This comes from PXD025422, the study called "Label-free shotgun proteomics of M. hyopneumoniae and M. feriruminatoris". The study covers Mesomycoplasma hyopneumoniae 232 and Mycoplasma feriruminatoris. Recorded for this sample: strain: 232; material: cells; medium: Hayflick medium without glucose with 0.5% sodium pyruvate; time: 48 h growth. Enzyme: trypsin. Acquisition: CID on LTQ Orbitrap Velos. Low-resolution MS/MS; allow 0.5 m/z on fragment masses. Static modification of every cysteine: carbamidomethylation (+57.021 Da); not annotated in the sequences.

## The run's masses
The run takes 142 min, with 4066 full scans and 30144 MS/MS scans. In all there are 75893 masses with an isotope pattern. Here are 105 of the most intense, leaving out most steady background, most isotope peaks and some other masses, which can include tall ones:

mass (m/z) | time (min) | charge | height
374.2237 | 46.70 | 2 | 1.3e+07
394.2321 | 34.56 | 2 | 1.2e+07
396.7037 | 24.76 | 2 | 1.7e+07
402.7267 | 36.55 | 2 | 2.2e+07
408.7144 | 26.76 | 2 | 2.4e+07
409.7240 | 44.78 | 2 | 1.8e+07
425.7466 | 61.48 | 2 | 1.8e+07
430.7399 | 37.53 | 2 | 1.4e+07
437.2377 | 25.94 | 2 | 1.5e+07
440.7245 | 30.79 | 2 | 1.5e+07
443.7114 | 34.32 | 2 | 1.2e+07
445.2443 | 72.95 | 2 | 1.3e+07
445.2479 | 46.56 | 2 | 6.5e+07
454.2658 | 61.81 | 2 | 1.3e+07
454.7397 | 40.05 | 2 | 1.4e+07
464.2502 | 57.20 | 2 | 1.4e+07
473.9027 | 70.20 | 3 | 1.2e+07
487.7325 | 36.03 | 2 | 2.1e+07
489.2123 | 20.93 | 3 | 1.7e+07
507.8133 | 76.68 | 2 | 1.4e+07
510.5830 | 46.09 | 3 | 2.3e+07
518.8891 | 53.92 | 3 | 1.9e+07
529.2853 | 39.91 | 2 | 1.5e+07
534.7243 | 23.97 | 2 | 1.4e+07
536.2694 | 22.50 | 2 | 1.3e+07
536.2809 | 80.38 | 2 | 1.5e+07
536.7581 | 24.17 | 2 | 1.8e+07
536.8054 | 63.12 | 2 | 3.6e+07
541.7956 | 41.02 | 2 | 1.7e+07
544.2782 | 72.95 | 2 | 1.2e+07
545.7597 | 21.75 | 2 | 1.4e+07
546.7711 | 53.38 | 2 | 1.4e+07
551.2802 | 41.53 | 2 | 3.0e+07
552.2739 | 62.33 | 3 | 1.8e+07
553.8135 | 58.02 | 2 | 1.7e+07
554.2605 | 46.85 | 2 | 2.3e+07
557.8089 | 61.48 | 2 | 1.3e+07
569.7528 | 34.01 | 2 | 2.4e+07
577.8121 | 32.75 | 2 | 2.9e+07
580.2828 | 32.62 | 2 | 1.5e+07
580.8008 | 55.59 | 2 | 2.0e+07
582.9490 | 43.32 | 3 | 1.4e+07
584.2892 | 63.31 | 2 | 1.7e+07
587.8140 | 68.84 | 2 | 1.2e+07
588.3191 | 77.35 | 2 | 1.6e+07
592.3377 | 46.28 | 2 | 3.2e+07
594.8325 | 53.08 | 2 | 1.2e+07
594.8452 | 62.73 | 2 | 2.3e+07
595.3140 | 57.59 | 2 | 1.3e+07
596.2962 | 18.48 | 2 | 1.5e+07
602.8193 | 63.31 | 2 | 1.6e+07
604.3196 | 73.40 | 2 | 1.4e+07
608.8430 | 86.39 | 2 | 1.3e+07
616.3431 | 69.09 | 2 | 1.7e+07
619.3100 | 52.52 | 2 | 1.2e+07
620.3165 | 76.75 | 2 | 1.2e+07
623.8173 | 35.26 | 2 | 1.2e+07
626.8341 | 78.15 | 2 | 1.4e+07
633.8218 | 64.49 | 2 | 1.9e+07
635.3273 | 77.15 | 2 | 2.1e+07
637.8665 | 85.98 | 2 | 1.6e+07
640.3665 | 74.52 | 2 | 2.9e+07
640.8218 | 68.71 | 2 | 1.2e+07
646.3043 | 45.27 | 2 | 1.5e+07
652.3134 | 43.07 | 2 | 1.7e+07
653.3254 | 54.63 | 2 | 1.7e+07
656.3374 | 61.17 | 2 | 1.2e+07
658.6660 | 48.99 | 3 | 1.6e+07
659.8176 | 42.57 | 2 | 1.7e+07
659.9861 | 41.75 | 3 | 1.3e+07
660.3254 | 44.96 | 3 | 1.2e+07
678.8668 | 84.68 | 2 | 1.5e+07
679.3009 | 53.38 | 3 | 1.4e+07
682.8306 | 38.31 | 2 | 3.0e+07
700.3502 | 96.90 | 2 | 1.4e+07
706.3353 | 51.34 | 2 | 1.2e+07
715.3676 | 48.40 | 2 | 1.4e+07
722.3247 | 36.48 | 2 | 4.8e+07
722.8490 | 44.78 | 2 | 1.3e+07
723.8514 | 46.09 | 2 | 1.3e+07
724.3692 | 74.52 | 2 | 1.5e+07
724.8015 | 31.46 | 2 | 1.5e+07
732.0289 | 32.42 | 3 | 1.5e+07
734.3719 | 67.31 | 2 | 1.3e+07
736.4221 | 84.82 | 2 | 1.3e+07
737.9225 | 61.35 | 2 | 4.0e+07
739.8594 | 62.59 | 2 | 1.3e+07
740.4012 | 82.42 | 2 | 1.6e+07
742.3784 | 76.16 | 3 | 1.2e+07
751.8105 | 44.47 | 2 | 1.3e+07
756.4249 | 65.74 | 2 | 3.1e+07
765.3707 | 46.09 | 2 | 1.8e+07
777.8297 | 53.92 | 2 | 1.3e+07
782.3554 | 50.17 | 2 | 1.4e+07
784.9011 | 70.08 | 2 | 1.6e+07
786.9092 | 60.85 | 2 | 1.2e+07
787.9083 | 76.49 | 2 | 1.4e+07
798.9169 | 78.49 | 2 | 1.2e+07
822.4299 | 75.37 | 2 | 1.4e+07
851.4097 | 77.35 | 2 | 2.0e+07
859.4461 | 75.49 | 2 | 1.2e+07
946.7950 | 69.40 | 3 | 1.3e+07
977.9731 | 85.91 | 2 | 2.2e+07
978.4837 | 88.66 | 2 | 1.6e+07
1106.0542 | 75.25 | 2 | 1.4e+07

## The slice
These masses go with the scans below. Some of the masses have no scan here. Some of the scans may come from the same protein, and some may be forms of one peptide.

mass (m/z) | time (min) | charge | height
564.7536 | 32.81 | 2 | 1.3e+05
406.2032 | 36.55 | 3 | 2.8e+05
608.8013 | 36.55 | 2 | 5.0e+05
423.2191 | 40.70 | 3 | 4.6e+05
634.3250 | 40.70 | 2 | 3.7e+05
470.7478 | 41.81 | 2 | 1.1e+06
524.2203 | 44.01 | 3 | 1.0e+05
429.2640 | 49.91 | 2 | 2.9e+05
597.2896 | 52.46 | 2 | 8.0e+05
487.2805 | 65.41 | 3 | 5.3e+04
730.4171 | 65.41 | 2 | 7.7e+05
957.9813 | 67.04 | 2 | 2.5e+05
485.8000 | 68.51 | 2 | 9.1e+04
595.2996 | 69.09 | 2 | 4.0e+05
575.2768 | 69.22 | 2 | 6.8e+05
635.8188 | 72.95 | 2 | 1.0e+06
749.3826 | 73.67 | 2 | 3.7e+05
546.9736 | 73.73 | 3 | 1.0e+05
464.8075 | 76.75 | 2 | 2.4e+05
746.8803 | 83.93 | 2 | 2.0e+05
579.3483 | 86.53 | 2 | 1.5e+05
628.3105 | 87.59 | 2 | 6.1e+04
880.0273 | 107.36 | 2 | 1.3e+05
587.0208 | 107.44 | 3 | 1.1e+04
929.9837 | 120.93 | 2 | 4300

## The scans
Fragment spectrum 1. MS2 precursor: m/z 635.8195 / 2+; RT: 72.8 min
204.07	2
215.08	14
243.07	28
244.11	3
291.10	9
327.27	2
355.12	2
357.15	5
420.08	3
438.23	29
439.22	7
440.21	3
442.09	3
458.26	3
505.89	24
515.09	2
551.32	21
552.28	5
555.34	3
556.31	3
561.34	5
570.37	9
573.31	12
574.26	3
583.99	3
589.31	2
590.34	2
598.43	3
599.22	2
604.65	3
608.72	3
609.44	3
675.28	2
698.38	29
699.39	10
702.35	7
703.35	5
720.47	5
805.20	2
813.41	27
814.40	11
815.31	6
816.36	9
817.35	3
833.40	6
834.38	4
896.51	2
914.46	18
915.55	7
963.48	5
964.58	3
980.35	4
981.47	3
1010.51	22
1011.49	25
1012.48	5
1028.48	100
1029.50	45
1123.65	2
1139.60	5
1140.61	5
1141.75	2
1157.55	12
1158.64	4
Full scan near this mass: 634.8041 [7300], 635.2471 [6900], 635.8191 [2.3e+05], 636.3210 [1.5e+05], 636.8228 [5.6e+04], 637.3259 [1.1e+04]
Peak identities: y9 (1028.48), y9+i (1029.50), y6 (698.38), y4 (438.23), b2 (243.07), y7 (813.41), y9-NH3 (1011.49), y9-H2O^2 (505.89), y9-H2O (1010.51), y5 (551.32), y8 (914.46), a2 (215.08), y10 (1157.55), b5 (573.31), y7+i (814.40), y6+i (699.39), b7-NH3 (816.36), y3 (291.10), y10-H2O^2 (570.37), b6-H2O (702.35), y8+i (915.55), y4+i (439.22), b7 (833.40), y9-NH3+i (1012.48), b8-NH3 (963.48), y5+i (552.28), b3 (357.15), y10-NH3 (1140.61), y10-H2O (1139.60), y10+i (1158.64), b7+i (834.38), b8 (980.35), b5-H2O (555.34), b5+i (574.26), b7-NH3+i (817.35), b4 (458.26), b8+i (981.47), b8-NH3+i (964.58), y10-NH3+i (1141.75), y2 (204.07), y8-H2O (896.51)
Sequence: IENTDFIFSGK, probability 0.99
Source protein: CTP synthase (glutamine hydrolyzing) (pyrG, Q601V1, Mesomycoplasma hyopneumoniae)

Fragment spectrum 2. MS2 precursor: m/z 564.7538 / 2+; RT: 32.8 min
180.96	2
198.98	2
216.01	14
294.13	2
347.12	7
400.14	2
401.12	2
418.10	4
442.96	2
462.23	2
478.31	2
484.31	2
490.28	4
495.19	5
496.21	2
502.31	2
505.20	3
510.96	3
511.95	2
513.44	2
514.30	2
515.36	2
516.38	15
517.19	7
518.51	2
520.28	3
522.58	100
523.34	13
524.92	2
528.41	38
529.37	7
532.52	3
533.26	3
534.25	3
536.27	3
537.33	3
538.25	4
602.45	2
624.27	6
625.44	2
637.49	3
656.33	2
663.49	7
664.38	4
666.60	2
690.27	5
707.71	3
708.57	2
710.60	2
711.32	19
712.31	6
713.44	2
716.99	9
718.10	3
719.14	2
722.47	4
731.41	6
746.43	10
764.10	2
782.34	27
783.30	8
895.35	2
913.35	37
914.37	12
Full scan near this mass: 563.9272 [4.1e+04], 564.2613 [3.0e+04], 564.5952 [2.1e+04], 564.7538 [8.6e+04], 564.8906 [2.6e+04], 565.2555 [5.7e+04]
Peak identities: y8 (913.35), y7 (782.34), y6 (711.32), b2 (216.01), y8+i (914.37), y7+i (783.30), b3 (347.12), y5 (624.27), y6+i (712.31), y4 (495.19), b4 (418.10), b5 (505.20), y4+i (496.21), b4-NH3 (401.12), y2 (294.13), y5+i (625.44)
Sequence: SQMASESNFK, probability 0.99
Source protein: CTP synthase (glutamine hydrolyzing) (pyrG, Q601V1, Mesomycoplasma hyopneumoniae)

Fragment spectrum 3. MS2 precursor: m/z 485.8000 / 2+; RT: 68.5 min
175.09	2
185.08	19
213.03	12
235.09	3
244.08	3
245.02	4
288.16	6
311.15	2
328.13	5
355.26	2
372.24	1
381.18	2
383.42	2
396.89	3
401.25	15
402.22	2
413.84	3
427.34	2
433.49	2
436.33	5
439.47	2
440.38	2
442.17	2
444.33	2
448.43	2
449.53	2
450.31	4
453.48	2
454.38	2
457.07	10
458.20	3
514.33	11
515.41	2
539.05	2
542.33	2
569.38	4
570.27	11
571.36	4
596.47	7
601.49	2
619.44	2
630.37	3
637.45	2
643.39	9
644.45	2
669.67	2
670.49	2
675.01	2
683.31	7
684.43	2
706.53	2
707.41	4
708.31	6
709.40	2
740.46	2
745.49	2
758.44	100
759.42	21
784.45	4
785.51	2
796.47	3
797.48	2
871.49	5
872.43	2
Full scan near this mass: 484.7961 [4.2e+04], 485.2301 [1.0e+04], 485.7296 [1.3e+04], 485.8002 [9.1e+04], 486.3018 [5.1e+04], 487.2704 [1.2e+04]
Peak identities: y6 (758.44), y6+i (759.42), a2 (185.08), y3 (401.25), b2 (213.03), b5 (570.27), y4 (514.33), b4 (457.07), y5 (643.39), b6 (683.31), y2 (288.16), y7^2 (436.33), y7 (871.49), b3 (328.13), b5+i (571.36), b7 (796.47), b4+i (458.20), y1 (175.09), y5+i (644.45), y4+i (515.41), b6+i (684.43), y3+i (402.22), b7+i (797.48), y7+i (872.43)
Sequence: VIDEIILR, probability 0.99
Source protein: CTP synthase (glutamine hydrolyzing) (pyrG, Q601V1, Mesomycoplasma hyopneumoniae)

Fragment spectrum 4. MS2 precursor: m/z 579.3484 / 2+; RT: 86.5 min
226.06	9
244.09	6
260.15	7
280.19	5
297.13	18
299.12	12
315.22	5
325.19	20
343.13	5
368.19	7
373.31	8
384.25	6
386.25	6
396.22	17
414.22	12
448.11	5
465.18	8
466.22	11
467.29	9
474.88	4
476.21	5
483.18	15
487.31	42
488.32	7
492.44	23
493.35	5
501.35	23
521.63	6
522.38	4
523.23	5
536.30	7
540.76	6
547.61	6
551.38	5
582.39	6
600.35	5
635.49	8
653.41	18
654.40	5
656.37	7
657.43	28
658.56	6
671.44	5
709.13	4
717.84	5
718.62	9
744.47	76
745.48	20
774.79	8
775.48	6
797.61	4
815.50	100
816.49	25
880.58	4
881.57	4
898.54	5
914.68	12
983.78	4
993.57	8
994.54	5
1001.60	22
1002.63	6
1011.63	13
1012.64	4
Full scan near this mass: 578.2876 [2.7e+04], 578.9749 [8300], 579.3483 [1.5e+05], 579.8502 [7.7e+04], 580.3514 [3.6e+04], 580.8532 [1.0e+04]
Peak identities: y8 (815.50), y7 (744.47), y4 (487.31), y6 (657.43), y8+i (816.49), b6 or y10^2 (501.35), y10-H2O^2 (492.44), y10 (1001.60), b4-H2O (325.19), y7+i (745.48), b8-H2O (653.41), b5-H2O (396.22), b6-H2O (483.18), b11 (1011.63), y9 (914.68), b5 (414.22), b3-H2O (226.06), y3 (373.31), b11-H2O (993.57), y4+i (488.32), y2 (260.15), y10+i (1002.63), y6+i (658.56), b3 (244.09), b7-H2O (582.39), a5 (386.25), b8 (671.44), a4 (315.22), b7 (600.35), b8-H2O+i (654.40), b10 (898.54), b4 (343.13), b10-H2O (880.58), b11+i (1012.64)
Sequence: GVSVASVANLLK, probability 0.99
Source protein: CTP synthase (glutamine hydrolyzing) (pyrG, Q601V1, Mesomycoplasma hyopneumoniae)

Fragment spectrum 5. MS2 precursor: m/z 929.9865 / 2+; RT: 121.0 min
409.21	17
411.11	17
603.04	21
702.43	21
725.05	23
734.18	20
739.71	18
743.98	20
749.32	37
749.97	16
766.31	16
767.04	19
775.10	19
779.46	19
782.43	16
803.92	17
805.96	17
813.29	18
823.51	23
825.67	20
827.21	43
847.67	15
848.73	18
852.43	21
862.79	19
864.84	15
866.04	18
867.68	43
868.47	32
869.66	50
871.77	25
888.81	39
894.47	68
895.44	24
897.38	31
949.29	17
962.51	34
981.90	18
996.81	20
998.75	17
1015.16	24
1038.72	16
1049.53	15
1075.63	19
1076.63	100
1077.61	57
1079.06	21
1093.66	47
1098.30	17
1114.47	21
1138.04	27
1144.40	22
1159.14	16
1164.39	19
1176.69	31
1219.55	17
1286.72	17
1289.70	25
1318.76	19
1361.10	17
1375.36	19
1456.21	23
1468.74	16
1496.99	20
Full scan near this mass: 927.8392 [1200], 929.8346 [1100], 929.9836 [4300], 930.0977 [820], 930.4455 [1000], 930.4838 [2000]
Peak identities: y9 (1076.63), y9+i (1077.61), y8 (962.51), b7 (897.38), y11 (1289.70), y6 (702.43), y14^2 (848.73), b10 (1286.72), b6-NH3 (766.31)
Sequence: YNYENVNFLEILLSK, probability 0.90
Source protein: Phenylalanine--tRNA ligase beta subunit (pheT, Q601U6, Mesomycoplasma hyopneumoniae)

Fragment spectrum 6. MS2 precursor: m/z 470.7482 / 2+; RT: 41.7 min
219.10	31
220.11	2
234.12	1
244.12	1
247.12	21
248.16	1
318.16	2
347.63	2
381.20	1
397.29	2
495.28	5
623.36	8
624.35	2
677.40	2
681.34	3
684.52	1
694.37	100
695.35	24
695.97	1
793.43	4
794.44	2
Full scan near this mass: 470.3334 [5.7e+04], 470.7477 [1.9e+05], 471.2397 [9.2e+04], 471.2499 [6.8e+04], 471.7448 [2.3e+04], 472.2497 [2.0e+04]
Peak identities: y6 (694.37), a2 (219.10), y6+i (695.35), b2 (247.12), y5 (623.36), y4 (495.28), y7 (793.43), b3 (318.16), y6-NH3 (677.40), b7 (794.44), y5+i (624.35), y3 (381.20), y2 (234.12)
Sequence: FVAQNFSK, probability 0.99
Source protein: CTP synthase (glutamine hydrolyzing) (pyrG, Q601V1, Mesomycoplasma hyopneumoniae)

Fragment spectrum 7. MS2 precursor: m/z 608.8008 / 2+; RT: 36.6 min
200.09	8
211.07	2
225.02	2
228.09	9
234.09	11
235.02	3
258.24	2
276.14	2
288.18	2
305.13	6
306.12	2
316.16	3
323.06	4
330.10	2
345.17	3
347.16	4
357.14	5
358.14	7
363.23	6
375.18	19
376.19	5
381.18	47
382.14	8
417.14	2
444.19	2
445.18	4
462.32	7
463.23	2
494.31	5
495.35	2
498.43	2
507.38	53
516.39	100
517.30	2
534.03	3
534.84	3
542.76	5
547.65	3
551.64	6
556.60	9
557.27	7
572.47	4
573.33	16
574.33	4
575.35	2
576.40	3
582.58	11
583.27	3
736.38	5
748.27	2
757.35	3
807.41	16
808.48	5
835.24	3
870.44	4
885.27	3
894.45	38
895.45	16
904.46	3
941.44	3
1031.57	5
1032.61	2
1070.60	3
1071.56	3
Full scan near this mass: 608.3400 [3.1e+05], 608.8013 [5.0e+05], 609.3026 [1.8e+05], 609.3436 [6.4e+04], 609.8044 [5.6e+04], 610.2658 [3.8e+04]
Peak identities: y9^2 (516.39), y9-H2O^2 (507.38), y8 (894.45), y7 (807.41), y8+i (895.45), b3-H2O (305.13), y7+i (808.48), y6 (736.38), y9 (1031.57), b3 (323.06), y3 (347.16), b8 (870.44), b9 (941.44), b10 (1070.60), b7 (757.35), b10+i (1071.56), y9+i (1032.61), y2 (276.14)
Sequence: NAHSAEFLAEK, probability 0.99
Source protein: CTP synthase (glutamine hydrolyzing) (pyrG, Q601V1, Mesomycoplasma hyopneumoniae)

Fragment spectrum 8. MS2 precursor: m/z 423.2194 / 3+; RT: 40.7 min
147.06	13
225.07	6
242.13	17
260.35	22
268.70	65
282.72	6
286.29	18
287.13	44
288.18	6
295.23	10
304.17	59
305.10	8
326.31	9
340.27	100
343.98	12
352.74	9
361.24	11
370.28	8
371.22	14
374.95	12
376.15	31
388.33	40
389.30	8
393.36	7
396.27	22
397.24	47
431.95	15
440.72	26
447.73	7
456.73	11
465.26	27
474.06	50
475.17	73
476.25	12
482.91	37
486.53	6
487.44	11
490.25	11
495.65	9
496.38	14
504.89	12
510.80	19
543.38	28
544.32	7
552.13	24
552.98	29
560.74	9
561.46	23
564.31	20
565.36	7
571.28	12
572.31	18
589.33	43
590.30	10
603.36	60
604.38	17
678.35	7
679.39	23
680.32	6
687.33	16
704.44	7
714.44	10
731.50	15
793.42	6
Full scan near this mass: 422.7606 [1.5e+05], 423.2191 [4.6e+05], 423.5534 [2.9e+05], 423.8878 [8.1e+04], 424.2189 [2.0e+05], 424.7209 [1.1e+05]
Peak identities: b5^2 (340.27), y4 (475.17), b2 (304.17), b6^2 (397.24), y5 (589.33), y3 (388.33), y8^2 (482.91), b7^2 (440.72), b9^2 (561.46), b5 (679.39), y2 (260.35), b4 (564.31), y2-H2O (242.13), y3-NH3 (371.22), y1 (147.06), b8^2 (504.89), y4+i (476.25), y5^2 (295.23), y5+i (590.30), y9^2 (560.74), y6^2 (352.74), y3+i (389.30), y3-H2O (370.28), b4+i (565.36), y6 (704.44), b4^2 (282.72), b5+i (680.32), b6 (793.42)
Sequence: FRPYDNSQLK, probability 0.99
Source protein: Phenylalanine--tRNA ligase beta subunit (pheT, Q601U6, Mesomycoplasma hyopneumoniae)

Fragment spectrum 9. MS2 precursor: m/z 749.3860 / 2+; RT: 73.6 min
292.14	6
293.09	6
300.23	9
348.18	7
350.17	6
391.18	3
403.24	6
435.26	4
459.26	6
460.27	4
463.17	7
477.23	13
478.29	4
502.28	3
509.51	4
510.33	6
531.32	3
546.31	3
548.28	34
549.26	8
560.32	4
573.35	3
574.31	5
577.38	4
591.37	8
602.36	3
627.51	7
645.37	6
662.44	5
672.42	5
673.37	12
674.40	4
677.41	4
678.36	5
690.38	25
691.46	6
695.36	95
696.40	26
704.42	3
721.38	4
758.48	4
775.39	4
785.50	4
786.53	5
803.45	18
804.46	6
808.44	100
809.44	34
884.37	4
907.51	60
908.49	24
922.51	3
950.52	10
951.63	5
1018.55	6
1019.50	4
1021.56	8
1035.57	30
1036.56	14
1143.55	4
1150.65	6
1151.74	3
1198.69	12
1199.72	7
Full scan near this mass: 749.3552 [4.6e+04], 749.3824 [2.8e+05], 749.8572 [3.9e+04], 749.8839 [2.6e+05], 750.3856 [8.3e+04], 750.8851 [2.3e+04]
Peak identities: y7 (808.44), y6 (695.36), y8 (907.51), y5 (548.28), y7+i (809.44), y9 (1035.57), y6+i (696.40), b6 (690.38), y8+i (908.49), b7 (803.45), y9+i (1036.56), y4 (477.23), y10 (1198.69), b6-NH3 (673.37), b8 (950.52), b3 (300.23), y5+i (549.26), b5 (591.37), b9 (1021.56), b4 (463.17), y10+i (1199.72), y3 (348.18), b6+i (691.46), y4-H2O (459.26), y9-NH3 (1018.55), b7+i (804.46), b10 (1150.65), b8+i (951.63), b6-H2O (672.42), y6-NH3 (678.36), b5-NH3 (574.31), b7-H2O (785.50), b6-NH3+i (674.40), a4 (435.26), y6-H2O (677.41), y4+i (478.29), y9-NH3+i (1019.50), a8 (922.51), b10+i (1151.74), b5-H2O (573.35), y5-NH3 (531.32)
Sequence: LGEYQVIFAENSK, probability 0.99
Source protein: CTP synthase (glutamine hydrolyzing) (pyrG, Q601V1, Mesomycoplasma hyopneumoniae)

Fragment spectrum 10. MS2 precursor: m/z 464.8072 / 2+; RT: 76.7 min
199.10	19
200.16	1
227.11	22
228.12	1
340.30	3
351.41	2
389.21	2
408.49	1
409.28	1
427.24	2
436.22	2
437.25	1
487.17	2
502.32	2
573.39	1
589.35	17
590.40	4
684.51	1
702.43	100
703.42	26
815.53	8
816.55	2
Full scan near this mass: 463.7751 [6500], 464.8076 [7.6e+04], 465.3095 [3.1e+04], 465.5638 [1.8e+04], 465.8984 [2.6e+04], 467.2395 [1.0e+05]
Peak identities: y6 (702.43), y6+i (703.42), b2 (227.11), a2 (199.10), y5 (589.35), y7 (815.53), y5+i (590.40), b3 (340.30), y7+i (816.55), y3 (389.21), b4 (427.24)
Sequence: ILLSIIEK, probability 0.99
Source protein: CTP synthase (glutamine hydrolyzing) (pyrG, Q601V1, Mesomycoplasma hyopneumoniae)

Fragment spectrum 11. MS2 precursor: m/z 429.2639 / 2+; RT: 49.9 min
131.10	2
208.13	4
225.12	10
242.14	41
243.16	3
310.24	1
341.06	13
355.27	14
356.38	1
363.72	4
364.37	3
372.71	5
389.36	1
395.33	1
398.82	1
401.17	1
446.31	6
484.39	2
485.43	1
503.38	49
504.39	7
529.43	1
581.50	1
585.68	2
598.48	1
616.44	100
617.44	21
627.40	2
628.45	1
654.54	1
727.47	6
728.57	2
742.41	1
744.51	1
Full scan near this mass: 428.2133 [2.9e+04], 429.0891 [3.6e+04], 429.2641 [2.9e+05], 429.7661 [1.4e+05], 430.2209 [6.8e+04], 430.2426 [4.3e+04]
Peak identities: y6 (616.44), y5 (503.38), b2 (242.14), y6+i (617.44), b3 (355.27), b2-NH3 (225.12), y5+i (504.39), y7-NH3 (727.47), y4 (446.31), y7^2 (372.71), y7-H2O^2 (363.72), y7-NH3+i (728.57), b3+i (356.38)
Sequence: LQIGGTLR, probability 0.99
Source protein: CTP synthase (glutamine hydrolyzing) (pyrG, Q601V1, Mesomycoplasma hyopneumoniae)

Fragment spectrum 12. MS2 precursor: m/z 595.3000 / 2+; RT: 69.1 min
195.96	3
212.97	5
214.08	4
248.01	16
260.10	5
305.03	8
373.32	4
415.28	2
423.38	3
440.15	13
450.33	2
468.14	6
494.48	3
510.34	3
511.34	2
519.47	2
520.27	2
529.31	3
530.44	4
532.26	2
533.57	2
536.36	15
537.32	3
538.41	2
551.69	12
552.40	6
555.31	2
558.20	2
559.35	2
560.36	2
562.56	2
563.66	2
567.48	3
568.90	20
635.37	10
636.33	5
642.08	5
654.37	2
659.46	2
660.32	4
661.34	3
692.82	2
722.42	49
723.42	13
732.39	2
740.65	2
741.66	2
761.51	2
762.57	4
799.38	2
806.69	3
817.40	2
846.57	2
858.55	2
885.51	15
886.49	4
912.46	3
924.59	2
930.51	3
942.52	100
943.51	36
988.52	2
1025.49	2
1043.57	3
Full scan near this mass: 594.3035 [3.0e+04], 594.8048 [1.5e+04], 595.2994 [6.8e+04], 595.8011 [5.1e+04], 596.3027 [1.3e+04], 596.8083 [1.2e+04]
Peak identities: y8 (942.52), y6 (722.42), y8+i (943.51), b2 (248.01), y4 (536.36), y7 (885.51), a4 (440.15), y6+i (723.42), y9^2 (551.69), y5 (635.37), b3 (305.03), b4 (468.14), y2 (260.10), y3 (373.32), y7+i (886.49), b9 (1043.57), b8-H2O (912.46), y4+i (537.32), b8 (930.51), b9-H2O (1025.49), b5 (555.31)
Sequence: SCGYSVYILK, probability 0.99
Source protein: CTP synthase (glutamine hydrolyzing) (pyrG, Q601V1, Mesomycoplasma hyopneumoniae)

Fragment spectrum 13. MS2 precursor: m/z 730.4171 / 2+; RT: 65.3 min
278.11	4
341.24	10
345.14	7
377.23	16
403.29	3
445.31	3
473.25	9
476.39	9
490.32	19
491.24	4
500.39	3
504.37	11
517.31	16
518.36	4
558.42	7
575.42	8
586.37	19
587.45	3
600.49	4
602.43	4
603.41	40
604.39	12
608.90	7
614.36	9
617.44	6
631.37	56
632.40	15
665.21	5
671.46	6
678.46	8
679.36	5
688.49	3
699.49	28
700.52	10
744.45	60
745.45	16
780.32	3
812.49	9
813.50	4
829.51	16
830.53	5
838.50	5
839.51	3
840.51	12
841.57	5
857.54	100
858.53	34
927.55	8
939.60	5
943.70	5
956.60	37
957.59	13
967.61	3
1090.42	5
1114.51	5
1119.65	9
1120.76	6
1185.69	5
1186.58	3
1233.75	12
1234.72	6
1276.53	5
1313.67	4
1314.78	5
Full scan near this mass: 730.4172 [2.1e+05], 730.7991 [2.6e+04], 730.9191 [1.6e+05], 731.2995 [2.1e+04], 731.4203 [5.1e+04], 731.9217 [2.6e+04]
Peak identities: y7 (857.54), y6 (744.45), y5 (631.37), b5 (603.41), y8 (956.60), y7+i (858.53), b6-NH3 (699.49), b5-NH3 (586.37), y6+i (745.45), b7 (829.51), y4 (517.31), y5+i (632.40), y8+i (957.59), y7-NH3 (840.51), b5+i (604.39), y10 (1233.75), b4 (504.37), b6-NH3+i (700.52), b3 (341.24), a4 (476.39), b7-NH3 (812.49), y5-NH3 (614.36), y9 (1119.65), a5 (575.42), y10+i (1234.72), y10^2 (617.44), y9+i (1120.76), b10 (1185.69), b7+i (830.53), y8-NH3 (939.60), y7-NH3+i (841.57), b8 (943.70), b11 (1313.67), b7-NH3+i (813.50), y4+i (518.36), b10+i (1186.58), a6 (688.49), y4-NH3 (500.39), b5-NH3+i (587.45), y3 (403.29)
Sequence: LINYVIINNQQK, probability 0.99
Source protein: Phenylalanine--tRNA ligase beta subunit (pheT, Q601U6, Mesomycoplasma hyopneumoniae)

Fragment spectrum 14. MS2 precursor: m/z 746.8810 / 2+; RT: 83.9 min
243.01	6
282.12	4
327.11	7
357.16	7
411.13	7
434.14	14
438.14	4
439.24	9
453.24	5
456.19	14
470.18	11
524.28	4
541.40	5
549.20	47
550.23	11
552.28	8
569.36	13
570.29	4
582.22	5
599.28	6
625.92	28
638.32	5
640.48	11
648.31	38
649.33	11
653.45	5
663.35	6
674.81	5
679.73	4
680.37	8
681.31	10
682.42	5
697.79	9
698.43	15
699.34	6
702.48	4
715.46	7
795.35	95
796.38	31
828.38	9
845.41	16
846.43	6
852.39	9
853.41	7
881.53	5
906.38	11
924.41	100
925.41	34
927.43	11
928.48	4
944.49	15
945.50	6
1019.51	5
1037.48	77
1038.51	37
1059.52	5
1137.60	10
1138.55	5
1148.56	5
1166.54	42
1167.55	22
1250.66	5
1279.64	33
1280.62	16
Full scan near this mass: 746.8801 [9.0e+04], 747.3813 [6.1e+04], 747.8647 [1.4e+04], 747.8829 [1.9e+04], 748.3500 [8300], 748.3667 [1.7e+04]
Peak identities: y8 (924.41), y7 (795.35), y9 (1037.48), y5 (549.20), y10 (1166.54), y6 (648.31), y9+i (1038.51), y8+i (925.41), y11 (1279.64), y7+i (796.38), y10+i (1167.55), y11+i (1280.62), b7 (845.41), b8 (944.49), b6 (698.43), b4 (456.19), y4 (434.14), b5 (569.36), y8-H2O (906.38), y5+i (550.23), y6+i (649.33), b8-NH3 (927.43), y11^2 (640.48), b6-NH3 (681.31), b7-NH3 (828.38), b4-NH3 (439.24), y12^2 (697.79), b5-NH3 (552.28), b6-H2O (680.37), b3 (327.11), b8+i (945.50), b7+i (846.43), b6+i (699.34), a5 (541.40), y9-H2O (1019.51), y10-H2O (1148.56), b9 (1059.52), b6-NH3+i (682.42), b4-H2O (438.14), b8-NH3+i (928.48), b5+i (570.29)
Sequence: VNLELEFVDTADK, probability 0.99
Source protein: CTP synthase (glutamine hydrolyzing) (pyrG, Q601V1, Mesomycoplasma hyopneumoniae)

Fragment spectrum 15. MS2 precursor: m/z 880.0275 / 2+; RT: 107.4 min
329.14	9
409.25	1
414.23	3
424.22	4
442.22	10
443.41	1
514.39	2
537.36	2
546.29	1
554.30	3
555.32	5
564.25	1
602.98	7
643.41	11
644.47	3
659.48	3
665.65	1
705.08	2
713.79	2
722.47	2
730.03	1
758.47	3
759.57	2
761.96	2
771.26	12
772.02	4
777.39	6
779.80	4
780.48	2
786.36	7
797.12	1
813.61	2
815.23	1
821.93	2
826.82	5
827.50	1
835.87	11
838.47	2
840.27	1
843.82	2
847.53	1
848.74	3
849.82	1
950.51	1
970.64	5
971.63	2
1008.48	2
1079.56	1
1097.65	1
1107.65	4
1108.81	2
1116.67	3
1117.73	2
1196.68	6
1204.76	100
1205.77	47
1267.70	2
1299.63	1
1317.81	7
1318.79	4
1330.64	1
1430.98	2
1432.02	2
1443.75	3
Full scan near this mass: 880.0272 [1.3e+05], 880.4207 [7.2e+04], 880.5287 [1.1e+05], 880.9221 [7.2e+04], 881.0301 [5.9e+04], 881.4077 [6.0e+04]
Relative to scan 3, this peptide measures about 788.46 Da heavier. The peaks in common include that scan's y4, y5 and y6. Moved by the same mass: scan 3's b3 to 1116.67 (b10 here).
Peak identities: y10 (1204.76), y10+i (1205.77), y13-H2O^2 or b7-H2O (771.26), y5 (643.41), b4 (442.22), b3 (329.14), y10^2 (602.98), y11 (1317.81), y8 (970.64), b5 (555.32), y11+i (1318.79), y9 (1107.65), b4-H2O (424.22), y6 (758.47), b10 (1116.67), y5+i (644.47), a4 (414.23), y9^2 (554.30), y11^2 (659.48), y12 (1430.98), b10+i (1117.73), y4 (514.39), y8+i (971.63), y12+i (1432.02), y9+i (1108.81), y6+i (759.57), b4+i (443.41)
Sequence: TVQIIPHVIDEIILR, probability 0.99
Source protein: CTP synthase (glutamine hydrolyzing) (pyrG, Q601V1, Mesomycoplasma hyopneumoniae)

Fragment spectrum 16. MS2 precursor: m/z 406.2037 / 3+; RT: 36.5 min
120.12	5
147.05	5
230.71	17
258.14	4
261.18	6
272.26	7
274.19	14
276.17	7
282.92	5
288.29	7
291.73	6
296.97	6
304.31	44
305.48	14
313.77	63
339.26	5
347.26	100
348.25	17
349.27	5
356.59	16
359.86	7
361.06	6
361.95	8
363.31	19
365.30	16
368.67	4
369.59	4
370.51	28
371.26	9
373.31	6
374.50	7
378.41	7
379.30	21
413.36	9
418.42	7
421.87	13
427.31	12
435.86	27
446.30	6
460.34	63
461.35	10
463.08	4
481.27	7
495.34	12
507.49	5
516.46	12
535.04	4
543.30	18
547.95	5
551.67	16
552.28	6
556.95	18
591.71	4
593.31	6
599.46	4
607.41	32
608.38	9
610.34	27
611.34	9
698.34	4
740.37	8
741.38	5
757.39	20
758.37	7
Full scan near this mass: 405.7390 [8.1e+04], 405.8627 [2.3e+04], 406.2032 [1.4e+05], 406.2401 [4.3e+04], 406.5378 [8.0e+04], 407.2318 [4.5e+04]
Same neutral mass as scan 7, in a different charge state and at about the same time. The peaks in common include that scan's b7, y2, y3 and y9^2.
Peak identities: y3 (347.26), y4 (460.34), y5^2 (304.31), y5 (607.41), b6 (610.34), b8^2 (435.86), b7^2 (379.30), b7 (757.39), y4^2 (230.71), y9^2 (516.46), y4+i (461.35), y5+i (608.38), b6+i (611.34), b7-NH3 (740.37), y2 (276.17), b5 (481.27), b7+i (758.37), b6-NH3 (593.31), F immonium (120.12), b7-NH3+i (741.38)
Sequence: NAHSAEFLAEK, probability 0.99
Source protein: CTP synthase (glutamine hydrolyzing) (pyrG, Q601V1, Mesomycoplasma hyopneumoniae)

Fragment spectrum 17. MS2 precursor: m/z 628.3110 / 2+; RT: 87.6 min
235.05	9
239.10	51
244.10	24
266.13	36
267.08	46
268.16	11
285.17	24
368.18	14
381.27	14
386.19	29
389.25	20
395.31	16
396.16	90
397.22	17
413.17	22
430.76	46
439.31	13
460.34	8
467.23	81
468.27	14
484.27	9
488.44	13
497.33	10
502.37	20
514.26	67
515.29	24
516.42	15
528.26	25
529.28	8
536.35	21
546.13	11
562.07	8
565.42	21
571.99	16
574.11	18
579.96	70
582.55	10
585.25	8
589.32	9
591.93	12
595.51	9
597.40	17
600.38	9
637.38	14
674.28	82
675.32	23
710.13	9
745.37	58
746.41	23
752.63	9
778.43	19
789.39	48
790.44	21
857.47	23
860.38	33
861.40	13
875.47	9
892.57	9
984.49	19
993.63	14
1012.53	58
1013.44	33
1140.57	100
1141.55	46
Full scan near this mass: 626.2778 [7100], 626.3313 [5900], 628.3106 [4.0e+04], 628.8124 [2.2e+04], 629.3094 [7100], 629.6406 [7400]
Peak identities: no ion series assigned
Sequence: unknown

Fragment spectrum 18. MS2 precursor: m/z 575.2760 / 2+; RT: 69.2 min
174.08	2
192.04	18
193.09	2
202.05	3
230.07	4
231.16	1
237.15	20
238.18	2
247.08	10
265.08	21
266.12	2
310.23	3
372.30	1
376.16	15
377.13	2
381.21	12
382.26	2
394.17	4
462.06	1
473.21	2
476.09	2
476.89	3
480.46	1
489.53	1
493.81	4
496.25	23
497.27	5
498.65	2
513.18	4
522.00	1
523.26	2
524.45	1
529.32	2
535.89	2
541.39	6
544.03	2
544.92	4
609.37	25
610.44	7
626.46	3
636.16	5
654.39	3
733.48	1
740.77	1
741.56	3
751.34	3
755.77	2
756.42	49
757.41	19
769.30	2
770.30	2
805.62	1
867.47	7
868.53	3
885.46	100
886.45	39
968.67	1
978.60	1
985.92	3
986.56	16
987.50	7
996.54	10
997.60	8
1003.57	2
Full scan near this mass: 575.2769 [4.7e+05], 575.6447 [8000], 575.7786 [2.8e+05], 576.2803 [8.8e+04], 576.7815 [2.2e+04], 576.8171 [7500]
Peak identities: y7 (885.46), y6 (756.42), y7+i (886.45), y5 (609.37), y4 (496.25), b2 (265.08), a2 (237.15), y6+i (757.41), y8 (986.56), b3-H2O (376.16), y3 (381.21), b2-H2O (247.08), y7-H2O (867.47), y8+i (987.50), y5+i (610.44), b4 (541.39), y4+i (497.27), b3 (394.17), a4 (513.18), y8^2 (493.81), b6-H2O (751.34), b5 (654.39), y2 (310.23), b4-H2O (523.26), y3+i (382.26)
Sequence: YTEFLDAYK, probability 0.99
Source protein: CTP synthase (glutamine hydrolyzing) (pyrG, Q601V1, Mesomycoplasma hyopneumoniae)

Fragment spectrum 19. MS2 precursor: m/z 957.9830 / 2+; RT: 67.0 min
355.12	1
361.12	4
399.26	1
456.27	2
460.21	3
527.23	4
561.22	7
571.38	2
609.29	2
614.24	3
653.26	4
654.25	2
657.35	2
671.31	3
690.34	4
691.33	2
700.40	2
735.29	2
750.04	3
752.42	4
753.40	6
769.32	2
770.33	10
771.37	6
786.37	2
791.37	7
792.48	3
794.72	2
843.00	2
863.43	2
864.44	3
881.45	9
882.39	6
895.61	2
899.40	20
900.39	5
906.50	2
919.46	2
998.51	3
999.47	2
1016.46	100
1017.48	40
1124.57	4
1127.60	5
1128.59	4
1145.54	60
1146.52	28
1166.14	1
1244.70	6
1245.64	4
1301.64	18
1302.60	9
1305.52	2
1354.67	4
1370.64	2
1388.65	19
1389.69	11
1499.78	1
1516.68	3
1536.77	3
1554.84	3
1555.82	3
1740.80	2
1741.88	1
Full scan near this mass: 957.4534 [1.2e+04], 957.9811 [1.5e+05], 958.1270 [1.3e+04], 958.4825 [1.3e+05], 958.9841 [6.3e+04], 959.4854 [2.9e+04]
Peak identities: no ion series assigned
Sequence: none found

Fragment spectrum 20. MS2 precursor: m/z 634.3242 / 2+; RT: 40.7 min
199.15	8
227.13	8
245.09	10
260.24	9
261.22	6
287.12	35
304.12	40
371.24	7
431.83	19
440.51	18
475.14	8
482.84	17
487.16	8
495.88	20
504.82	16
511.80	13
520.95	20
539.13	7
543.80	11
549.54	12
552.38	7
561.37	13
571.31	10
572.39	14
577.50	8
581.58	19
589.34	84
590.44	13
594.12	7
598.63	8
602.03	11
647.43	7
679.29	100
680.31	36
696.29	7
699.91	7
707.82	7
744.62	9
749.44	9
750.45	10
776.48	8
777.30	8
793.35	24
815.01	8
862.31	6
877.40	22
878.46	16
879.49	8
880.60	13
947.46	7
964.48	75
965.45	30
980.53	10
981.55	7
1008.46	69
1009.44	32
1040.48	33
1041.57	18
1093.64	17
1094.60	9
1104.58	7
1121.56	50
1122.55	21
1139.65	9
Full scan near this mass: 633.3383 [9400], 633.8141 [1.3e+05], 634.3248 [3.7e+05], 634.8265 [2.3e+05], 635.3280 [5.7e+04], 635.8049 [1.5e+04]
Same neutral mass as scan 8, in a different charge state and at about the same time. The peaks in common include that scan's b2, b5, b6, b8^2, y2, y5 and y8^2.
Peak identities: b5 (679.29), y5 (589.34), y8 (964.48), b8 (1008.46), b9 (1121.56), b2 (304.12), b5+i (680.31), b2-NH3 (287.12), b8+i (1009.44), y8+i (965.45), b6 (793.35), b9+i (1122.55), y8^2 (482.84), b8^2 (504.82), y5-NH3 (572.39), y5+i (590.44), y5-H2O (571.31), y2 (260.24), b9-NH3 (1104.58), y3-NH3 (371.24), y8-NH3 (947.46), b7-H2O (862.31)
Sequence: FRPYDNSQLK, probability 0.99
Source protein: Phenylalanine--tRNA ligase beta subunit (pheT, Q601U6, Mesomycoplasma hyopneumoniae)

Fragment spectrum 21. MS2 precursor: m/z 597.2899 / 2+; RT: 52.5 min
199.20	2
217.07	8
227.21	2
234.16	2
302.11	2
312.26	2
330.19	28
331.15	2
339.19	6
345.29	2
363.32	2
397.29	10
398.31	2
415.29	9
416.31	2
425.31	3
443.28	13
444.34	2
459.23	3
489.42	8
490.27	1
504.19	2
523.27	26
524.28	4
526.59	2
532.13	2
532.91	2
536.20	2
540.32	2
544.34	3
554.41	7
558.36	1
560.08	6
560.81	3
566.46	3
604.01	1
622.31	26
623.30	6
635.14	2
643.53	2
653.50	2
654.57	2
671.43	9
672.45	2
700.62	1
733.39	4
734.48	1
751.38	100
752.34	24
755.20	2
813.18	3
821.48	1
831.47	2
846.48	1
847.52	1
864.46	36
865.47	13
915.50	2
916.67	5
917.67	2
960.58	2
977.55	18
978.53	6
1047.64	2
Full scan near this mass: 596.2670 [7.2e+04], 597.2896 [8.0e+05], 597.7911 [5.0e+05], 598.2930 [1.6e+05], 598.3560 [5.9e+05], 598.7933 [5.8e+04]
Peak identities: y6 (751.38), y7 (864.46), b3 (330.19), y4 (523.27), y5 (622.31), y6+i (752.34), y8 (977.55), b4 (443.28), y7+i (865.47), a4 (415.29), b6 (671.43), b2 (217.07), y8^2 (489.42), b5-H2O (554.41), y8+i (978.53), y5+i (623.30), y6-H2O (733.39), y4+i (524.28), b4-H2O (425.31), a5 (544.34), b2-H2O (199.20), b6-H2O (653.50), b3-H2O (312.26), b6+i (672.45), b7 (831.47), b4+i (444.34), y6-H2O+i (734.48)
Sequence: TDLIEVCESK, probability 0.99
Source protein: CTP synthase (glutamine hydrolyzing) (pyrG, Q601V1, Mesomycoplasma hyopneumoniae)

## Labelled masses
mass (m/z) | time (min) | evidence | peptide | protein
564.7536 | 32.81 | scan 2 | SQMASESNFK | pyrG
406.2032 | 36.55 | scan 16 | NAHSAEFLAEK | pyrG
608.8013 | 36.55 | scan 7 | NAHSAEFLAEK | pyrG
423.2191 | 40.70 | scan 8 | FRPYDNSQLK | pheT
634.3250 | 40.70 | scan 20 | FRPYDNSQLK | pheT
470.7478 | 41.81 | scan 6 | FVAQNFSK | pyrG
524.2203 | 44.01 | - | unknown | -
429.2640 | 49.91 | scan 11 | LQIGGTLR | pyrG
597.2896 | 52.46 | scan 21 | TDLIEVCESK | pyrG
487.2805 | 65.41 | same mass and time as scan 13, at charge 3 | LINYVIINNQQK | pheT
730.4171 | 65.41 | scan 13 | LINYVIINNQQK | pheT
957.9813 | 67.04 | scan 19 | unknown | -
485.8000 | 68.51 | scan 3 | VIDEIILR | pyrG
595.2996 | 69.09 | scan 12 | SCGYSVYILK | pyrG
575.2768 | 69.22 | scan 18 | YTEFLDAYK | pyrG
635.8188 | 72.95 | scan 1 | IENTDFIFSGK | pyrG
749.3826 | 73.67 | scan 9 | LGEYQVIFAENSK | pyrG
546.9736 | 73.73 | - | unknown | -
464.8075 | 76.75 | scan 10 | ILLSIIEK | pyrG
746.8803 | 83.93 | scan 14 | VNLELEFVDTADK | pyrG
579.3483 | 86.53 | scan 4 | GVSVASVANLLK | pyrG
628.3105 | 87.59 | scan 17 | unknown | -
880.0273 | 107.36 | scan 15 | TVQIIPHVIDEIILR | pyrG
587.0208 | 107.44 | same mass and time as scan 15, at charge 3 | TVQIIPHVIDEIILR | pyrG
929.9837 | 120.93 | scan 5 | YNYENVNFLEILLSK | pheT

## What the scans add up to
- Scans 1, 2, 3, 4, 6, 7, 9, 10, 11, 12, 14, 15, 16, 18 and 21: 14 peptides of CTP synthase (glutamine hydrolyzing) (pyrG, Q601V1, Mesomycoplasma hyopneumoniae). These scans cover residues 18-39, 78-85, 94-101, 111-125, 159-168, 301-309, 324-336, 399-409, 426-446, 474-484 and 488-497 of its 534 residues.
- Scans 5, 8, 13 and 20: 3 peptides of Phenylalanine--tRNA ligase beta subunit (pheT, Q601U6, Mesomycoplasma hyopneumoniae). These scans cover residues 618-632, 646-655 and 687-698 of its 718 residues.